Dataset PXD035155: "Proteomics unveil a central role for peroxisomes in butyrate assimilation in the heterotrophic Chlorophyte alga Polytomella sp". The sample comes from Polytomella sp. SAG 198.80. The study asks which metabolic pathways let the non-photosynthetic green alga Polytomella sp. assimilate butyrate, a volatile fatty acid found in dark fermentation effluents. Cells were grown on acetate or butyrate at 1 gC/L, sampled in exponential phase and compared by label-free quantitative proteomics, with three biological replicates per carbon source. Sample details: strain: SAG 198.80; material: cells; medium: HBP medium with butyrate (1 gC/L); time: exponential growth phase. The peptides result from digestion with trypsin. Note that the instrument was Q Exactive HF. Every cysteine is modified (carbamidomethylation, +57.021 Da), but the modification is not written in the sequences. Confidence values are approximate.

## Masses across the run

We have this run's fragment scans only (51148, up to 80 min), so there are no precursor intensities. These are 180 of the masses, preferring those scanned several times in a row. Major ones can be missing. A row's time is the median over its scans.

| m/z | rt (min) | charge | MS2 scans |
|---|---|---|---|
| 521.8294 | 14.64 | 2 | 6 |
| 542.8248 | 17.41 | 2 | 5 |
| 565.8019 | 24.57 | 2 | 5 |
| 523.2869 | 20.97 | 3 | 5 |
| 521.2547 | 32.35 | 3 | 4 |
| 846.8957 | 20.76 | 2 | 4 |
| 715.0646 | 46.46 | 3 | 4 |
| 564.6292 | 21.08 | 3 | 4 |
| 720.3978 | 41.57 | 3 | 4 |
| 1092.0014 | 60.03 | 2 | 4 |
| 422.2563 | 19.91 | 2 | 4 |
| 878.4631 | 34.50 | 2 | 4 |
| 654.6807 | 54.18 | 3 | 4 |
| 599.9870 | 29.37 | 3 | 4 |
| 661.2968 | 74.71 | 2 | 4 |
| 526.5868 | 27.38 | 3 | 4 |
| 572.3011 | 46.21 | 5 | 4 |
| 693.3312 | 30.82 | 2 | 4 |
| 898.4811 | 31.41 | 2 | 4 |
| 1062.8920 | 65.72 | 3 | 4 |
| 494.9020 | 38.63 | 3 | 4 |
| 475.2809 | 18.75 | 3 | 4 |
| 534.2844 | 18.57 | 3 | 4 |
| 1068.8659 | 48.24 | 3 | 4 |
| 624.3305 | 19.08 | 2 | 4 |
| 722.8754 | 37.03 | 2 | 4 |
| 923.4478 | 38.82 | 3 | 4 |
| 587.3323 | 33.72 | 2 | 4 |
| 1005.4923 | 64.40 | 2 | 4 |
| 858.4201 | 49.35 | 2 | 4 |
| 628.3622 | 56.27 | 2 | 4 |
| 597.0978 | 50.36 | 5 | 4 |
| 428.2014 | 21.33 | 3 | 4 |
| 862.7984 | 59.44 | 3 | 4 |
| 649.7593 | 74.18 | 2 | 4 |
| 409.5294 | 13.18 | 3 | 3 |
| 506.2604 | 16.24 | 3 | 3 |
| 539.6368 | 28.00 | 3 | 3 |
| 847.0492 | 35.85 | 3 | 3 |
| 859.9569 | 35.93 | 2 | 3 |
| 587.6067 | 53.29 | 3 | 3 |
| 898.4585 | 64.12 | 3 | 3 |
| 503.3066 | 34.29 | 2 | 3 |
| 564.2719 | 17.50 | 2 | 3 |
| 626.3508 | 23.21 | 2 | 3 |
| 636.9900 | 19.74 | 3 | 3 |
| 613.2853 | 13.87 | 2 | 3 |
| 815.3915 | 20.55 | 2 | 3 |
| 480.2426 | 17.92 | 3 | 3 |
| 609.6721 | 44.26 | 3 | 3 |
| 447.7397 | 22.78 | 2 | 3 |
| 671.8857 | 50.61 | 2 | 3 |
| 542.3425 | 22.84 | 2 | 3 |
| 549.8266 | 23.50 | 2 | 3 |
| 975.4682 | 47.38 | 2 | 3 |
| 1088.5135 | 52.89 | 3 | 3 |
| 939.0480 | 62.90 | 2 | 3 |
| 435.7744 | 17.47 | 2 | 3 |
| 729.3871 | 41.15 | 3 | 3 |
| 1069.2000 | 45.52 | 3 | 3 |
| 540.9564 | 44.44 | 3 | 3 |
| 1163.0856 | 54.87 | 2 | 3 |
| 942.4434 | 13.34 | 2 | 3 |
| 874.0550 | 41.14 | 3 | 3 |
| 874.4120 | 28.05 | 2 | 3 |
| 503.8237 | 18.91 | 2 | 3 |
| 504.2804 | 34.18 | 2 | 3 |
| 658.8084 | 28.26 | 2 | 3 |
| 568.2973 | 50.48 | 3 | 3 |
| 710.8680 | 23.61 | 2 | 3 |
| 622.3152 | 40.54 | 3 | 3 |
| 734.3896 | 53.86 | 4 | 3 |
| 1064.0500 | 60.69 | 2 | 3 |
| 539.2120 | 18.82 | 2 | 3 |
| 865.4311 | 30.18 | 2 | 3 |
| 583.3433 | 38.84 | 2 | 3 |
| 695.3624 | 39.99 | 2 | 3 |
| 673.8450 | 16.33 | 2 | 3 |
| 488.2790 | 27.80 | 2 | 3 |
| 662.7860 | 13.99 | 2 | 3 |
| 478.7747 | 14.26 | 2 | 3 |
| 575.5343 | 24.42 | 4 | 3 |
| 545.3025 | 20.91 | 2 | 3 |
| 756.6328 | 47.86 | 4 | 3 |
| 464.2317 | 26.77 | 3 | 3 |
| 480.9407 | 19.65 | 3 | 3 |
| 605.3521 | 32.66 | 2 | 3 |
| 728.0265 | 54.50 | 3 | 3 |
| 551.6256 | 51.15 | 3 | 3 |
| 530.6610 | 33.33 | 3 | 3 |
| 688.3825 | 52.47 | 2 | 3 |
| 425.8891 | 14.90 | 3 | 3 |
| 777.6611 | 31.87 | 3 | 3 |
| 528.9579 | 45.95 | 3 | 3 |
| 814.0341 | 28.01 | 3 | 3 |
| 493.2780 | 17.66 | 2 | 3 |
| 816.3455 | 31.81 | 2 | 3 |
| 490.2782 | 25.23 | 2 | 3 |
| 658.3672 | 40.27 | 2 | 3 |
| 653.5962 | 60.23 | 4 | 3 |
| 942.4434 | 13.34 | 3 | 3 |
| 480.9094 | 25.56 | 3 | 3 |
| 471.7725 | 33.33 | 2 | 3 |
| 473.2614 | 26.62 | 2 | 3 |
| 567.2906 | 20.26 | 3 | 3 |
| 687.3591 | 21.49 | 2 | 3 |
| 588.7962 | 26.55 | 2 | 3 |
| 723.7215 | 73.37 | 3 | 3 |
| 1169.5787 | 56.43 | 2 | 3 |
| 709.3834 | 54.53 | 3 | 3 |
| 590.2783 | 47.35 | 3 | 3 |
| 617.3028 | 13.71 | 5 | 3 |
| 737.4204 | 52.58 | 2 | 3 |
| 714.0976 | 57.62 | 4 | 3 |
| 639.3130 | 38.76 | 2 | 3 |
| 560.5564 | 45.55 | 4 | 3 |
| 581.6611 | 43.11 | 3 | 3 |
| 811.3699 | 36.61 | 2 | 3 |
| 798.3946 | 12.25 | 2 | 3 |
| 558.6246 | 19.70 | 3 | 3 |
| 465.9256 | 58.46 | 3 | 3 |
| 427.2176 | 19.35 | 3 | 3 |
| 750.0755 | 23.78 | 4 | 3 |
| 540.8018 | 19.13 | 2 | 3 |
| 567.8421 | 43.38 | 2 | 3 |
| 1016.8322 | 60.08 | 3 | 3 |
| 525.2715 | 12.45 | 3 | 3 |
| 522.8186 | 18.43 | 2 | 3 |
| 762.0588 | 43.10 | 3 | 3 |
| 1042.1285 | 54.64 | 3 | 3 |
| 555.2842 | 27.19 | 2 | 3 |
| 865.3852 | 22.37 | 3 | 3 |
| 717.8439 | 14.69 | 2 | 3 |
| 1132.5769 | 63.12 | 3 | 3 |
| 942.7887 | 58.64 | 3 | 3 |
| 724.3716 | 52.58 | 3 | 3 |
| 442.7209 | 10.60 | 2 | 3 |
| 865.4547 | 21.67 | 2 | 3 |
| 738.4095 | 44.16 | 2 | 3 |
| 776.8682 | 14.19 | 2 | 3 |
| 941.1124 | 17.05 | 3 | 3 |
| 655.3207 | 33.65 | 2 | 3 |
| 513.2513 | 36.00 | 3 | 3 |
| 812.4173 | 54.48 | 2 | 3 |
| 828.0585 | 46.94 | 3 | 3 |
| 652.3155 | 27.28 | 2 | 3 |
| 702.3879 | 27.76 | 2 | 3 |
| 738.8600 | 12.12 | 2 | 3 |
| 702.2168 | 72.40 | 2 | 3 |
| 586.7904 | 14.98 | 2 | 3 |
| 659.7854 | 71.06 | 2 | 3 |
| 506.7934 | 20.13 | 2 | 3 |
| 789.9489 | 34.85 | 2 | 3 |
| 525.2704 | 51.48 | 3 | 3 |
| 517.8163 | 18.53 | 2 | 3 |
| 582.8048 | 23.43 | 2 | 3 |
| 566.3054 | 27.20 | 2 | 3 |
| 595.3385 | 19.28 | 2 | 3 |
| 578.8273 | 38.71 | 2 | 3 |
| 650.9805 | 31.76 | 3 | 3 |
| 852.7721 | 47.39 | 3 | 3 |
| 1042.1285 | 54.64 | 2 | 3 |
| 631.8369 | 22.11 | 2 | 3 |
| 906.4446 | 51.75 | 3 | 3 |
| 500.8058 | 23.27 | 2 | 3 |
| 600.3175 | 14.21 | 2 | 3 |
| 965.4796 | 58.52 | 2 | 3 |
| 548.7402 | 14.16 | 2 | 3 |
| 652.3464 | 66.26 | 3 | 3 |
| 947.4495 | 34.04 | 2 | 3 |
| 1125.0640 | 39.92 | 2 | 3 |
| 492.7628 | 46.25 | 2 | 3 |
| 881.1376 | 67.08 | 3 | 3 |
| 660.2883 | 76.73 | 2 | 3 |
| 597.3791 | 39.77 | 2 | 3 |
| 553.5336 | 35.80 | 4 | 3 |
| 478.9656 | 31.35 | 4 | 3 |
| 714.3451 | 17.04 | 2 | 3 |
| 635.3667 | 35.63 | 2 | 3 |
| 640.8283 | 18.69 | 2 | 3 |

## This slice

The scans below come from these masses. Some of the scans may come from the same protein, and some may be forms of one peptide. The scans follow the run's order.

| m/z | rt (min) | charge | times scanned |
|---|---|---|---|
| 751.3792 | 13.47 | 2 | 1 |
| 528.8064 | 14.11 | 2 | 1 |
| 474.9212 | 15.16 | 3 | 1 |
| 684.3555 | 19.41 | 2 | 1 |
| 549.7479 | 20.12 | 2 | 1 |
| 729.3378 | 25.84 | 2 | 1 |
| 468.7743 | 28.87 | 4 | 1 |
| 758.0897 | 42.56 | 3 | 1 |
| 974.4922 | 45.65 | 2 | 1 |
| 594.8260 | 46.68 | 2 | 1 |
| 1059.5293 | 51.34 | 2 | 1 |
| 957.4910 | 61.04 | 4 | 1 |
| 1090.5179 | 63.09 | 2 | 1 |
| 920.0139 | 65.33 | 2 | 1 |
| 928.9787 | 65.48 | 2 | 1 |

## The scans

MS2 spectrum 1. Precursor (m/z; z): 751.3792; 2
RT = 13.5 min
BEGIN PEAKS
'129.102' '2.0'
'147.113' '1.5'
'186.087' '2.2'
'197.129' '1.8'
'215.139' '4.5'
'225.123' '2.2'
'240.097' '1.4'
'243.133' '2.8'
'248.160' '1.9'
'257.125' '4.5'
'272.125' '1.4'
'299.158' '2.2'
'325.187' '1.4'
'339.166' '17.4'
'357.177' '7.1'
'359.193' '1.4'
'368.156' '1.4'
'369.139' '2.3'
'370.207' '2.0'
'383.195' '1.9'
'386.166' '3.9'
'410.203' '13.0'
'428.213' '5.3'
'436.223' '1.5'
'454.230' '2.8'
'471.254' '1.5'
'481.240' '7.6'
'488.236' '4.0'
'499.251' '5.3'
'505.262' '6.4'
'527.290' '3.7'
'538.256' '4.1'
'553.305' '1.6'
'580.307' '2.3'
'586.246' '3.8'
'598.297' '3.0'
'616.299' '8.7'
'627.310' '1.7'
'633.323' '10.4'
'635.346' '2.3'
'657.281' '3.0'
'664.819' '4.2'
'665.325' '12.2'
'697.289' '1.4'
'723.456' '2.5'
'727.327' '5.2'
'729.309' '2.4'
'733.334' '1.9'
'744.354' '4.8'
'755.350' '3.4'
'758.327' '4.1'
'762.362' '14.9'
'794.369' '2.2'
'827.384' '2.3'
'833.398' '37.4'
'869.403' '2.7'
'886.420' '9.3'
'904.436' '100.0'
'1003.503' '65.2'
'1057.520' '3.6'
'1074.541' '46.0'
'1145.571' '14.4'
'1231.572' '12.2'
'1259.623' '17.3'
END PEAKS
Proposed peptide: ELNAAVAAEQQETK (confidence 0.99)
Source protein: Membrane insertase YidC/Oxa/ALB C-terminal domain-containing protein (PPAR00522_LOCUS14519, A0A7S0VCD6, Polytomella parva)
Annotation: {"y1": 147.113, "y2": 248.160, "y4": 505.262, "y5": 633.323, "y6": 762.362, "y7": 833.398, "y8": 904.436, "y9": 1003.503, "y10": 1074.541, "y11": 1145.571, "y12": 1259.623, "b2": 243.133, "b3": 357.177, "b4": 428.213, "b5": 499.251, "y1-H2O": 129.102, "y3-H2O": 359.193, "y4-NH3": 488.236, "y5-NH3": 616.299, "y6-H2O": 744.354, "y8-H2O": 886.420, "y10-NH3": 1057.520, "b2-H2O": 225.123, "b3-H2O": 339.166, "b4-H2O": 410.203, "b5-H2O": 481.240, "b6-H2O": 580.307, "a2": 215.139, "a5": 471.254, "internal NA": 186.087, "internal QQ": 257.125, "internal AAE": 272.125, "internal EQQ-H2O": 368.156, "internal LNAA": 370.207, "internal EQQ": 386.166}

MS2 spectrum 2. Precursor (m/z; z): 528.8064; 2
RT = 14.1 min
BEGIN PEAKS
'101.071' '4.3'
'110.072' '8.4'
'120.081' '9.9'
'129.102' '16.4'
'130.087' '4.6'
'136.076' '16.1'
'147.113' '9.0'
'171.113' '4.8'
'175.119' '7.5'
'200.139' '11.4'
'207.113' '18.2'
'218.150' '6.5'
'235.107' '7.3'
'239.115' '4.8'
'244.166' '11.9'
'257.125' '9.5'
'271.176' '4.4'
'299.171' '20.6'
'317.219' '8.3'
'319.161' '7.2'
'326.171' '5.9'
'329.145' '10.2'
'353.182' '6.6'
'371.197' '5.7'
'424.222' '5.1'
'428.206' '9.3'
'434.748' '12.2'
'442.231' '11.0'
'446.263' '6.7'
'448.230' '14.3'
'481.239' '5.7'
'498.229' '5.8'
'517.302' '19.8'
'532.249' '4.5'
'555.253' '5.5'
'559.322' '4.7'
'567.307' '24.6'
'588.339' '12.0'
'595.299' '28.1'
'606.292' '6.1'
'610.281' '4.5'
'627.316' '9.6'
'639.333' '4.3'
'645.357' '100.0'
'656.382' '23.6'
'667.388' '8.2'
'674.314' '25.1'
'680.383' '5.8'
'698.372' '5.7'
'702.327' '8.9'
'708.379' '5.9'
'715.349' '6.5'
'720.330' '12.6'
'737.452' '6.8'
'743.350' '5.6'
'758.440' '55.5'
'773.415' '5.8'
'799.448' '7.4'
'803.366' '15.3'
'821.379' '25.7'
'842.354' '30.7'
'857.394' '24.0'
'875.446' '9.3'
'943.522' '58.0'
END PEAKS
Proposed peptide: IGQLGAAEVAK (confidence 0.99)
Source protein: Glucokinase (PPAR00522_LOCUS4060, A0A7S0UVV6, Polytomella parva)
Annotation: {"y1": 147.113, "y2": 218.150, "y3": 317.219, "y4": 446.263, "y5": 517.302, "y6": 588.339, "y7": 645.357, "y8": 758.440, "y10": 943.522, "b2": 171.113, "b3": 299.171, "y1-H2O": 129.102, "y1-NH3": 130.087, "y2-H2O": 200.139, "y9-H2O++": 434.748, "a3": 271.176, "internal GAAE": 329.145, "Q immonium": 101.071}

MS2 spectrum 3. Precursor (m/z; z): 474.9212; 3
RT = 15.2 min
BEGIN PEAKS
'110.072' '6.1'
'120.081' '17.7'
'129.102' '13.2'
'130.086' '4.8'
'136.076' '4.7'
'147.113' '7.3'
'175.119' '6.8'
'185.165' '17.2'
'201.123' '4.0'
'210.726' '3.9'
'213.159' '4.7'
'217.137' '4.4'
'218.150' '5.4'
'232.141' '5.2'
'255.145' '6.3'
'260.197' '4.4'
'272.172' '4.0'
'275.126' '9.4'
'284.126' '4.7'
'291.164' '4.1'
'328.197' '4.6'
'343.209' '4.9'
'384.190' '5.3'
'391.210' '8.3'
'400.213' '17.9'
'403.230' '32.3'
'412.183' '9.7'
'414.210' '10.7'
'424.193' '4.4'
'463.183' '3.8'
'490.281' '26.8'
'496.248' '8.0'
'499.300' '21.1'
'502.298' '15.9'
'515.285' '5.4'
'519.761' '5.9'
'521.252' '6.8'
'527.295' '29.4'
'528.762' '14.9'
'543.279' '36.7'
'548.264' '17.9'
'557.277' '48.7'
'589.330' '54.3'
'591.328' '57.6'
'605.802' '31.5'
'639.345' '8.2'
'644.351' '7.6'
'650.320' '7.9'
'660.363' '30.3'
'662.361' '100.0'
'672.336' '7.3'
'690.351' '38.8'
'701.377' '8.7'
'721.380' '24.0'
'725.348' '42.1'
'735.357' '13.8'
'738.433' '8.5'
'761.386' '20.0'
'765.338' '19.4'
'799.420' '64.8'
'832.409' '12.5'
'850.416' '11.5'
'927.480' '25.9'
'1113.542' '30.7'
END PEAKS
Proposed peptide: VLPGEGAHATFAPR (confidence 0.99)
Source protein: Glucokinase (PPAR00522_LOCUS4060, A0A7S0UVV6, Polytomella parva)
Annotation: {"y1": 175.119, "y2": 272.172, "y3": 343.209, "y4": 490.281, "y5": 591.328, "y6": 662.361, "y7": 799.420, "y7++": 400.213, "y9": 927.480, "y10++": 528.762, "y11": 1113.542, "y11++": 557.277, "y12++": 605.802, "b2": 213.159, "b8": 761.386, "y2-NH3": 255.145, "y6-H2O": 644.351, "y7-H2O++": 391.210, "y10-H2O++": 519.761, "y11-H2O++": 548.264, "a2": 185.165, "internal PGE": 284.126, "internal PGEGA": 412.183, "H immonium": 110.072, "F immonium": 120.081}

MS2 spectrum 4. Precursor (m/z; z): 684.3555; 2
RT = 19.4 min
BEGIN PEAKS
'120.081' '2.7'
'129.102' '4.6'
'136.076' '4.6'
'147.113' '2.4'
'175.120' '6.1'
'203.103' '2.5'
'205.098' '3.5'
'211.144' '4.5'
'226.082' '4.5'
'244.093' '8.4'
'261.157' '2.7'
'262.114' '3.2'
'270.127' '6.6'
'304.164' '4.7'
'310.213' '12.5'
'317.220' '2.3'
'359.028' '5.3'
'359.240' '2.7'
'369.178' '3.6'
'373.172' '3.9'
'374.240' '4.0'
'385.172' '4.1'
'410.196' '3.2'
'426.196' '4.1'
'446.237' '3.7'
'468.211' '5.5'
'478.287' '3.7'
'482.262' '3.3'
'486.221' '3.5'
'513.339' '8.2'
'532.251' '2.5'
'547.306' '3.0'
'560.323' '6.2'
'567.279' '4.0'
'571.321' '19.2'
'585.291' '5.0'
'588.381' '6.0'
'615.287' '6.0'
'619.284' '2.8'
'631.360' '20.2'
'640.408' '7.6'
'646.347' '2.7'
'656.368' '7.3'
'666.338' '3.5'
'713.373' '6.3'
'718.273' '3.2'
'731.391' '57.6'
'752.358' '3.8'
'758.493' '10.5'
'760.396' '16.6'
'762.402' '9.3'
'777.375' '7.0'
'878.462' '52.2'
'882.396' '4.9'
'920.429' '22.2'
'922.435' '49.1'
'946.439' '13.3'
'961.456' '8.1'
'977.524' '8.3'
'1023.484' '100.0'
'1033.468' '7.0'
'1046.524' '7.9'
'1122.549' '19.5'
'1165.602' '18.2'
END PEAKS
Proposed peptide: TTSTVFPSAETVK (confidence 0.99)
Source protein: Membrane insertase YidC/Oxa/ALB C-terminal domain-containing protein (PPAR00522_LOCUS14519, A0A7S0VCD6, Polytomella parva)
Annotation: {"y1": 147.113, "y5": 547.306, "y7": 731.391, "y8": 878.462, "y9": 977.524, "y11": 1165.602, "b2": 203.103, "y1-H2O": 129.102, "y7-H2O": 713.373, "b4-H2O": 373.172, "internal PSAE": 385.172, "internal PSAET": 486.221, "internal PSAETV": 585.291, "F immonium": 120.081}

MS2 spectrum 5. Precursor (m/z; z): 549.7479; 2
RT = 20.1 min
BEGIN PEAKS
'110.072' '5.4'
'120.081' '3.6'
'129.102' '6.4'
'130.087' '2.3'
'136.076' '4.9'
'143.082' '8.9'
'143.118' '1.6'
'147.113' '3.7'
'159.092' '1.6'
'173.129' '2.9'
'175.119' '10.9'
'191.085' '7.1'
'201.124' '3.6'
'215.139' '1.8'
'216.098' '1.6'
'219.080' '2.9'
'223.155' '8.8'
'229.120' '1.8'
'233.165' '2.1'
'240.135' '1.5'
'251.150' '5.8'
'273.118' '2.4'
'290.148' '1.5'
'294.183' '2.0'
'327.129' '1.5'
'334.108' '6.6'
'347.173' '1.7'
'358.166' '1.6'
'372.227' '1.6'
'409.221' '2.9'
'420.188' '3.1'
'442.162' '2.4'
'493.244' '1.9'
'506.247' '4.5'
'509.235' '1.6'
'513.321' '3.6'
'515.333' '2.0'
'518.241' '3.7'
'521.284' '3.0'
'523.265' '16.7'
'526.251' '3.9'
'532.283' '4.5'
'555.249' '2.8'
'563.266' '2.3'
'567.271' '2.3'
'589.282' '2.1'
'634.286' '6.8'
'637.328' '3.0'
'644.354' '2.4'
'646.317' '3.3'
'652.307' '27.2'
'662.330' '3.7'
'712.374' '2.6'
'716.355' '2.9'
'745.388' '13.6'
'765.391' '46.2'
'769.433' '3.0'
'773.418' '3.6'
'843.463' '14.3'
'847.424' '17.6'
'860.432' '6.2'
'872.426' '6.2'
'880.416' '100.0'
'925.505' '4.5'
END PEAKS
Proposed peptide: SMDLENYAR (confidence 0.99)
Source protein: G domain-containing protein (PPAR00522_LOCUS21345, A0A7S0YSZ5, Polytomella parva)
Annotation: {"y1": 175.119, "y3": 409.221, "y4": 523.265, "y5": 652.307, "y6": 765.391, "y7": 880.416, "b2": 219.080, "b3": 334.108, "a2": 191.085, "internal DL-CO": 201.124, "internal DL": 229.120, "Y immonium": 136.076}

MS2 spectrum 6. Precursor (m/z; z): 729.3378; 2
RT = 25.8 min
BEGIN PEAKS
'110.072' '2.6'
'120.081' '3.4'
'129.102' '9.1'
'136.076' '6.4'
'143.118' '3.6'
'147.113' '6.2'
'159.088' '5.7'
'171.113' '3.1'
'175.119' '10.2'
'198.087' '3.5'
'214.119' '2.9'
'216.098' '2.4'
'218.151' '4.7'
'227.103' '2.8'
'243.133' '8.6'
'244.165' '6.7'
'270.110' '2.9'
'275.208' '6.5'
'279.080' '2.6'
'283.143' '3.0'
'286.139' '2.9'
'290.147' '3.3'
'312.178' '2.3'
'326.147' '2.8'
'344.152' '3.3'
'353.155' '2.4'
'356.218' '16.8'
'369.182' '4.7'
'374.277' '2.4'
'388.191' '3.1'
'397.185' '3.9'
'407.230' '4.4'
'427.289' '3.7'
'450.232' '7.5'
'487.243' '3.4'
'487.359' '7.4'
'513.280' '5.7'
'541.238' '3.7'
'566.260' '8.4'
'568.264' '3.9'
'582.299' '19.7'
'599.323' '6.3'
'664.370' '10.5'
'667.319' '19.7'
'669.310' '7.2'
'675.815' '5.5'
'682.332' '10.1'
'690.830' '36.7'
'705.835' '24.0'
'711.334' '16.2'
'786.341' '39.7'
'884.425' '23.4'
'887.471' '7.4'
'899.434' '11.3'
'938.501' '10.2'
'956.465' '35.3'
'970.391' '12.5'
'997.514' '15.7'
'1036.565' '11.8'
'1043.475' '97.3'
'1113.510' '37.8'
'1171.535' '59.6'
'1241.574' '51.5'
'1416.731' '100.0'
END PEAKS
Proposed peptide: GTGAGASGLGYFEDR (confidence 0.99)
Source protein: G domain-containing protein (PPAR00522_LOCUS21345, A0A7S0YSZ5, Polytomella parva)
Annotation: {"y1": 175.119, "y2": 290.147, "y4": 566.260, "y6": 786.341, "y7": 899.434, "y8": 956.465, "y9": 1043.475, "y11": 1171.535, "b3": 216.098, "b5": 344.152, "b3-H2O": 198.087, "b5-H2O": 326.147, "b6-H2O": 397.185, "b8-H2O": 541.238, "b10-H2O": 711.334, "F immonium": 120.081, "Y immonium": 136.076}

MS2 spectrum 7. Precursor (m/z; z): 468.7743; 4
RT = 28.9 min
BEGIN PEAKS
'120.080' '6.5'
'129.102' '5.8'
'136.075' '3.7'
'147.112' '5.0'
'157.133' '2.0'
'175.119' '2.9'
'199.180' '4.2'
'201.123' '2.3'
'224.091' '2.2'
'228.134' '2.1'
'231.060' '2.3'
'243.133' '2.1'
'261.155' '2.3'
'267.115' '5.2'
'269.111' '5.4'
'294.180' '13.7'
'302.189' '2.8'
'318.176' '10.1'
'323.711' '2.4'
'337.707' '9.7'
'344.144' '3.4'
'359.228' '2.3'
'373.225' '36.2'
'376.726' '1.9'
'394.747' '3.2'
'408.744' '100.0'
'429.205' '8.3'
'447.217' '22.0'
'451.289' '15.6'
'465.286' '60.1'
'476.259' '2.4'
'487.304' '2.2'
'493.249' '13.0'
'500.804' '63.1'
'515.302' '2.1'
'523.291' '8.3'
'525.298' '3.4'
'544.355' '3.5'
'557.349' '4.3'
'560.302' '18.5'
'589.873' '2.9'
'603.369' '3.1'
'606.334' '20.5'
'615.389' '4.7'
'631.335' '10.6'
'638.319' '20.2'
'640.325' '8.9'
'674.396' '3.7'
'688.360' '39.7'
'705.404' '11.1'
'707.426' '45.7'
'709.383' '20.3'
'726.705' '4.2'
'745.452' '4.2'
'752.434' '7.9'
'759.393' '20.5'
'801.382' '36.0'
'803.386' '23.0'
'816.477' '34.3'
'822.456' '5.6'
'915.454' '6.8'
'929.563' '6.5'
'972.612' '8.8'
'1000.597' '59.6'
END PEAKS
Proposed peptide: LVRPHAAALAIAGAIEGNK (confidence 0.99)
Source protein: Glucokinase (PPAR00522_LOCUS4060, A0A7S0UVV6, Polytomella parva)
Annotation: {"y1": 147.112, "y2": 261.155, "y3": 318.176, "y4": 447.217, "y5": 560.302, "y6": 631.335, "y7": 688.360, "y8": 759.393, "b5": 603.369, "b5++": 302.189, "b6++": 337.707, "b7++": 373.225, "b8": 816.477, "b8++": 408.744, "b9": 929.563, "b9++": 465.286, "b10": 1000.597, "b10++": 500.804, "b11++": 557.349, "y1-H2O": 129.102, "y4-H2O": 429.205, "a10": 972.612, "internal IE": 243.133}

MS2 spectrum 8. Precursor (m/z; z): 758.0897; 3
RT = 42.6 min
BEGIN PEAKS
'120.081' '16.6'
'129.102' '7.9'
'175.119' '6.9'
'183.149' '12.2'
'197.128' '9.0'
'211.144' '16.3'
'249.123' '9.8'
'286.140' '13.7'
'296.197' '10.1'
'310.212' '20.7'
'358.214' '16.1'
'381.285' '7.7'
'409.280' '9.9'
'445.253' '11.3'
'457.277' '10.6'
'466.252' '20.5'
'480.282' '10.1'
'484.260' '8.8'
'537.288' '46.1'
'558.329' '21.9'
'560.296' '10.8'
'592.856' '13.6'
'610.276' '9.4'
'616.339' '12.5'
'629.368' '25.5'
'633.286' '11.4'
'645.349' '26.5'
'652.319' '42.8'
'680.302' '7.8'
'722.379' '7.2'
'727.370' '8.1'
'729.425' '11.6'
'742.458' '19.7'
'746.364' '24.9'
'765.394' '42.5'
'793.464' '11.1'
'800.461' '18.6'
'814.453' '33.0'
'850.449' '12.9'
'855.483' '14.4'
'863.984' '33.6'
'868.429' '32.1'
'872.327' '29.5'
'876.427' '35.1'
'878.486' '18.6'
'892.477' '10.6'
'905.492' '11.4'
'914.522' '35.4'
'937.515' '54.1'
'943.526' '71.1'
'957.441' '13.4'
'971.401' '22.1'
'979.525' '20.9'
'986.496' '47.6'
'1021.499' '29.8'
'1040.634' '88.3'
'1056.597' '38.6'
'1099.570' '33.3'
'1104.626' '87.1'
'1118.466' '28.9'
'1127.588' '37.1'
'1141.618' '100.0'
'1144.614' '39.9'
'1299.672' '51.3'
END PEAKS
Proposed peptide: STPLFVITNDKIGQLGAAEVAK (confidence 0.90)
Source protein: Glucokinase (PPAR00522_LOCUS4060, A0A7S0UVV6, Polytomella parva)
Annotation: {"y10": 943.526, "y11": 1056.597, "y12++": 592.856, "y17++": 863.984, "y18++": 937.515, "b3": 286.140, "b6": 645.349, "b15++": 814.453, "b17++": 878.486, "y1-H2O": 129.102, "y17-NH3++": 855.483, "b18-NH3++": 905.492, "internal PLF": 358.214, "internal PLFV": 457.277, "F immonium": 120.081}

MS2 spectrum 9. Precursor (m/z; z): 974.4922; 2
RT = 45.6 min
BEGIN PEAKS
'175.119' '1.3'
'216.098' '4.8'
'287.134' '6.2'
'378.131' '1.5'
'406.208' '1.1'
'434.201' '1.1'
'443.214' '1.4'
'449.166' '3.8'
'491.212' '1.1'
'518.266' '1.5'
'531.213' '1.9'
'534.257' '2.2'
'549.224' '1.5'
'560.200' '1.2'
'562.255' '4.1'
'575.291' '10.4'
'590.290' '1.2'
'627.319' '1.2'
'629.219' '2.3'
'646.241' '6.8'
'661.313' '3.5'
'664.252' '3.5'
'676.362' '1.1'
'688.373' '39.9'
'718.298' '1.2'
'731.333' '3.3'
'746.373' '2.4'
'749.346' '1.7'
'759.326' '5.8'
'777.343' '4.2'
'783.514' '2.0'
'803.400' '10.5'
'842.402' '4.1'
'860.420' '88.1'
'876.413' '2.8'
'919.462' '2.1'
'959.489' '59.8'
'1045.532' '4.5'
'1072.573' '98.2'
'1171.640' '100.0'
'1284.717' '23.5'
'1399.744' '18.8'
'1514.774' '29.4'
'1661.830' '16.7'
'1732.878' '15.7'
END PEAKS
Proposed peptide: SQAFDDIVLVGDIGGTNAR (confidence 0.99)
Source protein: Glucokinase (PPAR00522_LOCUS4060, A0A7S0UVV6, Polytomella parva)
Annotation: {"y1": 175.119, "y5": 518.266, "y6": 575.291, "y7": 688.373, "y8": 803.400, "y9": 860.420, "y10": 959.489, "y11": 1072.573, "y12": 1171.640, "y13": 1284.717, "y14": 1399.744, "y15": 1514.774, "y16": 1661.830, "y17": 1732.878, "b2": 216.098, "b3": 287.134, "b4": 434.201, "b5": 549.224, "b6": 664.252, "b7": 777.343, "b8": 876.413, "y9-H2O": 842.402, "b5-H2O": 531.213, "b6-H2O": 646.241, "b7-H2O": 759.326, "a4": 406.208, "a7": 749.346, "internal FDD": 378.131, "internal DDIV": 443.214, "internal AFDD": 449.166, "internal FDDI": 491.212}

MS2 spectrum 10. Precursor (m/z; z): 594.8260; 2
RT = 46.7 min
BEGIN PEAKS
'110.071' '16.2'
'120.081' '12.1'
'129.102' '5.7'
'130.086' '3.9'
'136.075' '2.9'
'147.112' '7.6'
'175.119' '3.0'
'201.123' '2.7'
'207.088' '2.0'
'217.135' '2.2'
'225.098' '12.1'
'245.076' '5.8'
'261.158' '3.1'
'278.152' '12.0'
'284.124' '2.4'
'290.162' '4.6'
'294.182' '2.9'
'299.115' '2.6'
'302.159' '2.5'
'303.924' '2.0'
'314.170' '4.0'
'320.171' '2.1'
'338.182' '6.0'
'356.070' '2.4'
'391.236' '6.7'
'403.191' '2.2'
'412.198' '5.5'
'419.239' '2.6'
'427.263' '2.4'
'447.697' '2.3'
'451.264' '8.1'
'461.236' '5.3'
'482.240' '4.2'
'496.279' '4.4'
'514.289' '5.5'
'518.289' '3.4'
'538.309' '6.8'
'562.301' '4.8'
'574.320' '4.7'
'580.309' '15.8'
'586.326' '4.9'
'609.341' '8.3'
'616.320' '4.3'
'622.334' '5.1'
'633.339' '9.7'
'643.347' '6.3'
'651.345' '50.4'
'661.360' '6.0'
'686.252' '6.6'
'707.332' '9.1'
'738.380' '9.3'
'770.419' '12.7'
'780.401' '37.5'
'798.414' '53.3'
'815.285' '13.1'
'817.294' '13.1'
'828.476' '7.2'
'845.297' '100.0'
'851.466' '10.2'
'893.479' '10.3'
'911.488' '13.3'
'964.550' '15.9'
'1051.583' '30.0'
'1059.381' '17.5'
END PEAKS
Proposed peptide: HSLLEAFLMK (confidence 0.99)
Source protein: Glucokinase (PPAR00522_LOCUS4060, A0A7S0UVV6, Polytomella parva)
Annotation: {"y1": 147.112, "y2": 278.152, "y3": 391.236, "y4": 538.309, "y5": 609.341, "y6": 738.380, "y7": 851.466, "y8": 964.550, "y9": 1051.583, "b2": 225.098, "b3": 338.182, "b4": 451.264, "b5": 580.309, "b6": 651.345, "b7": 798.414, "b8": 911.488, "y1-H2O": 129.102, "y1-NH3": 130.086, "b2-H2O": 207.088, "b3-H2O": 320.171, "b5-H2O": 562.301, "b6-H2O": 633.339, "b7-H2O": 780.401, "b8-H2O": 893.479, "a7": 770.419, "internal SL": 201.123, "internal FL": 261.158, "internal LEA": 314.170, "internal LEAF": 461.236, "H immonium": 110.071, "F immonium": 120.081}

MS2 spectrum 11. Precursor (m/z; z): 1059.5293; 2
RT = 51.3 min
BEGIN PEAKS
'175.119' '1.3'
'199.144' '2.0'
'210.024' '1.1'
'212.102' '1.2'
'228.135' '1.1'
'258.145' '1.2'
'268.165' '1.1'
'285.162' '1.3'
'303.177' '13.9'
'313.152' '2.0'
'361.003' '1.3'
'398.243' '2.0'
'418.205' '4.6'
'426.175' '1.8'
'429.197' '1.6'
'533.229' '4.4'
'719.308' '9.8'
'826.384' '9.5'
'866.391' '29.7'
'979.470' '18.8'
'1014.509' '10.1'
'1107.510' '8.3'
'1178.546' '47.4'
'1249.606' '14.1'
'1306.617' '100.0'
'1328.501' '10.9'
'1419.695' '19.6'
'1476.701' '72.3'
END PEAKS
Proposed peptide: VVMGPGTGLGAAQLFWDDQR (confidence 0.99)
Source protein: Glucokinase (PPAR00522_LOCUS4060, A0A7S0UVV6, Polytomella parva)
Annotation: {"y1": 175.119, "y2": 303.177, "y3": 418.205, "y4": 533.229, "y5": 719.308, "y6": 866.391, "y7": 979.470, "y8": 1107.510, "y9": 1178.546, "y10": 1249.606, "y11": 1306.617, "y12": 1419.695, "y13": 1476.701, "b2": 199.144, "internal GPG": 212.102, "internal GLG": 228.135, "internal GPGT": 313.152}

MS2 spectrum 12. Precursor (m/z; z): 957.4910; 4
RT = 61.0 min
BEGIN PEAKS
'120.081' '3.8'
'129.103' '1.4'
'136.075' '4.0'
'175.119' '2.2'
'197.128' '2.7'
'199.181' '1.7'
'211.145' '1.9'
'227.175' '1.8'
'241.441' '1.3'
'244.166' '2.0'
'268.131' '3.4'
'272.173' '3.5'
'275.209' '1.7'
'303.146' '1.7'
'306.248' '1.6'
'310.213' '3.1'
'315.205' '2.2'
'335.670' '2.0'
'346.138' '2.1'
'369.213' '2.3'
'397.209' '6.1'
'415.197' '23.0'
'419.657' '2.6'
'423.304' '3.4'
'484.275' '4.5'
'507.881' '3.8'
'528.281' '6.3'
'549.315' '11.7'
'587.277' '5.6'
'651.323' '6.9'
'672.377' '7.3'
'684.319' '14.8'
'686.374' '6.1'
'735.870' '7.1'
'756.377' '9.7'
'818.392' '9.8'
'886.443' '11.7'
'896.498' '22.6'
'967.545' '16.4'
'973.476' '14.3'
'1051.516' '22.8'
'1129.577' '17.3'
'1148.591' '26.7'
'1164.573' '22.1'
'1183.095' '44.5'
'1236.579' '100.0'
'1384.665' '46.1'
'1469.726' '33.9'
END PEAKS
Proposed peptide: VALLNDFEAVGYGIPALDATDLVCLNDAPIHPHAPK (confidence 0.90)
Source protein: Glucokinase (PPAR00522_LOCUS4060, A0A7S0UVV6, Polytomella parva)
Annotation: {"y2": 244.166, "y3": 315.205, "y5": 549.315, "y6": 686.374, "y8": 896.498, "y9": 967.545, "y9++": 484.275, "y13": 1469.726, "y22++": 1183.095, "b11": 1129.577, "y1-H2O": 129.103, "internal PALD": 397.209, "F immonium": 120.081, "Y immonium": 136.075}

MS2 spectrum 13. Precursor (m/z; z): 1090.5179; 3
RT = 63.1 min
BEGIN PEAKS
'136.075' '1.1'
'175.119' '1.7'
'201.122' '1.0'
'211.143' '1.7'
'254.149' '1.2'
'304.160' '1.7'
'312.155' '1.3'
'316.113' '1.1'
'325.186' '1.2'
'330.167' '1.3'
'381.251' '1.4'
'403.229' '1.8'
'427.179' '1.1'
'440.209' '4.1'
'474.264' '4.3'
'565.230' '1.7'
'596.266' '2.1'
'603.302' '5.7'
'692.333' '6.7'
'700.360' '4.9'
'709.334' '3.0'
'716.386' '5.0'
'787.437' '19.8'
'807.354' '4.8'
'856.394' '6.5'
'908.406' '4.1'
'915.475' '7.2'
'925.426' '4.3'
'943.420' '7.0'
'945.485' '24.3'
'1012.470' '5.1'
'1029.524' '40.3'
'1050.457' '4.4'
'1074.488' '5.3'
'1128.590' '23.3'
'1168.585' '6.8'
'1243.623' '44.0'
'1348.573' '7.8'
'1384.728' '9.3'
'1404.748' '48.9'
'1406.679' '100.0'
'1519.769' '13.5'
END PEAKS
Proposed peptide: ADELSSGFPLNDSSIESIYDVNQAIEAVER with an M+1 precursor (confidence 0.65); or ADELSSGFPLN(deam)DSSIESIYDVNQAIEAVER (confidence 0.30)
A deamidated peptide is hard to tell from a heavier isotope of the unmodified one.
Source protein: Membrane insertase YidC/Oxa/ALB C-terminal domain-containing protein (PPAR00522_LOCUS14519, A0A7S0VCD6, Polytomella parva)
Annotation (best match): {"y1": 175.119, "y2": 304.160, "y3": 403.229, "y4": 474.264, "y5": 603.302, "y6": 716.386, "y7": 787.437, "y8": 915.475, "y9": 1029.524, "y10": 1128.590, "y11": 1243.623, "y12": 1406.679, "y13": 1519.769, "b3": 316.113, "b8": 807.354, "internal LS": 201.122, "internal PL": 211.143, "internal ELS-H2O": 312.155, "internal PLN": 325.186, "internal ELS": 330.167, "internal PLND": 440.209, "Y immonium": 136.075}

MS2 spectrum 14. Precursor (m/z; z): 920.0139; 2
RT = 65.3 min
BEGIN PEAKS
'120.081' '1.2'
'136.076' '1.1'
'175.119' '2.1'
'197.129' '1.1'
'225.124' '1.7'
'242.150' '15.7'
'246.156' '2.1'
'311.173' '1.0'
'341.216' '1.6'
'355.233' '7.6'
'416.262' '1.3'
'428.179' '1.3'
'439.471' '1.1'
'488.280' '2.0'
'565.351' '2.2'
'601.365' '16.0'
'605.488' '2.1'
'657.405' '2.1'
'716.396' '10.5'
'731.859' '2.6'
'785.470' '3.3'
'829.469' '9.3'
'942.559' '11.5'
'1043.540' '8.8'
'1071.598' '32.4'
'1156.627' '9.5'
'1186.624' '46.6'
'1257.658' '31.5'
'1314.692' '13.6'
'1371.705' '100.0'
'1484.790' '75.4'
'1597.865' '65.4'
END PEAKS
Proposed peptide: IQILNADELLDLLEAR (confidence 0.99)
Source protein: G domain-containing protein (PPAR00522_LOCUS21345, A0A7S0YSZ5, Polytomella parva)
Annotation: {"y1": 175.119, "y2": 246.156, "y4": 488.280, "y5": 601.365, "y6": 716.396, "y7": 829.469, "y8": 942.559, "y9": 1071.598, "y10": 1186.624, "y11": 1257.658, "y12": 1371.705, "y13": 1484.790, "y14": 1597.865, "b2": 242.150, "b3": 355.233, "b2-NH3": 225.124, "internal ILN": 341.216}

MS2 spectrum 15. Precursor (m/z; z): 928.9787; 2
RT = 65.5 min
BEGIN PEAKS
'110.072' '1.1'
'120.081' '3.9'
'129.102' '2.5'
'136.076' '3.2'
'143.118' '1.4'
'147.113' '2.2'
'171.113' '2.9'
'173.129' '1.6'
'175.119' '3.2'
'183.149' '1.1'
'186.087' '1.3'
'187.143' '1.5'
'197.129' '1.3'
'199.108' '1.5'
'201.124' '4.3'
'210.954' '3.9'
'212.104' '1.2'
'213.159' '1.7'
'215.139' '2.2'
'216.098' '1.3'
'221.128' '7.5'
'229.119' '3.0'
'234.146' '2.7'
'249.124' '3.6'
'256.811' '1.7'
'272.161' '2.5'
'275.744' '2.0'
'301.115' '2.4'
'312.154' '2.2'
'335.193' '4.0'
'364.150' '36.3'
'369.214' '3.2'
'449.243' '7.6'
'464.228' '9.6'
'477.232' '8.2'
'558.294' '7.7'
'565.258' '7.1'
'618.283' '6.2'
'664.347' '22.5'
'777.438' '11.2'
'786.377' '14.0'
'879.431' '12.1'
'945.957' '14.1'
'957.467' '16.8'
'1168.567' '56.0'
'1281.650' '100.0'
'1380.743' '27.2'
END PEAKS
Proposed peptide: TFDLVIEDFLSLESTK (confidence 0.99)
Source protein: Glucokinase (PPAR00522_LOCUS4060, A0A7S0UVV6, Polytomella parva)
Annotation: {"y1": 147.113, "y3": 335.193, "y4": 464.228, "y6": 664.347, "y7": 777.438, "y10": 1168.567, "y11": 1281.650, "y12": 1380.743, "b2": 249.124, "b3": 364.150, "b4": 477.232, "y1-H2O": 129.102, "b5-H2O": 558.294, "a2": 221.128, "internal LS-CO": 173.129, "internal LS": 201.124, "internal LV": 213.159, "internal DL": 229.119, "F immonium": 120.081}

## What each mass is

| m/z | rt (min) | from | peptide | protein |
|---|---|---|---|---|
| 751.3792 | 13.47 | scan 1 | ELNAAVAAEQQETK | Membrane insertase YidC/Oxa/ALB C-terminal domain-containing protein (A0A7S0VCD6) |
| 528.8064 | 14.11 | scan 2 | IGQLGAAEVAK | Glucokinase (A0A7S0UVV6) |
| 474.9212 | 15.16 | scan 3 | VLPGEGAHATFAPR | Glucokinase (A0A7S0UVV6) |
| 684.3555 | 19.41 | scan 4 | TTSTVFPSAETVK | Membrane insertase YidC/Oxa/ALB C-terminal domain-containing protein (A0A7S0VCD6) |
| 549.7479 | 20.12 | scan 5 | SMDLENYAR | G domain-containing protein (A0A7S0YSZ5) |
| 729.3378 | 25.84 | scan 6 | GTGAGASGLGYFEDR | G domain-containing protein (A0A7S0YSZ5) |
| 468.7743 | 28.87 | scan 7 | LVRPHAAALAIAGAIEGNK | Glucokinase (A0A7S0UVV6) |
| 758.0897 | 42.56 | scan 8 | STPLFVITNDKIGQLGAAEVAK | Glucokinase (A0A7S0UVV6) |
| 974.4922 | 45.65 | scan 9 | SQAFDDIVLVGDIGGTNAR | Glucokinase (A0A7S0UVV6) |
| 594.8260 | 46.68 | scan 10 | HSLLEAFLMK | Glucokinase (A0A7S0UVV6) |
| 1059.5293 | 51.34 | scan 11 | VVMGPGTGLGAAQLFWDDQR | Glucokinase (A0A7S0UVV6) |
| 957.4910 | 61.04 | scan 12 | VALLNDFEAVGYGIPALDATDLVCLNDAPIHPHAPK | Glucokinase (A0A7S0UVV6) |
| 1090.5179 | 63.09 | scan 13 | ADELSSGFPLNDSSIESIYDVNQAIEAVER with an M+1 precursor (uncertain) | Membrane insertase YidC/Oxa/ALB C-terminal domain-containing protein (A0A7S0VCD6) |
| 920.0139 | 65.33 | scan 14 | IQILNADELLDLLEAR | G domain-containing protein (A0A7S0YSZ5) |
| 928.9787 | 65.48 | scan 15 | TFDLVIEDFLSLESTK | Glucokinase (A0A7S0UVV6) |

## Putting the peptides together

- Scans 1, 4 and 13: 3 peptides of Membrane insertase YidC/Oxa/ALB C-terminal domain-containing protein (PPAR00522_LOCUS14519, A0A7S0VCD6, Polytomella parva). These scans cover residues 71-113 and 373-386 of its 422 residues.
- Scans 2, 3, 7, 8, 9, 10, 11, 12 and 15: 9 peptides of Glucokinase (PPAR00522_LOCUS4060, A0A7S0UVV6, Polytomella parva). These scans cover residues 46-64, 92-126, 149-204, 209-222, 339-348 and 360-381 of its 386 residues.
- Scans 5, 6 and 14: 3 peptides of G domain-containing protein (PPAR00522_LOCUS21345, A0A7S0YSZ5, Polytomella parva). These scans cover residues 27-41, 194-202 and 446-461 of its 677 residues.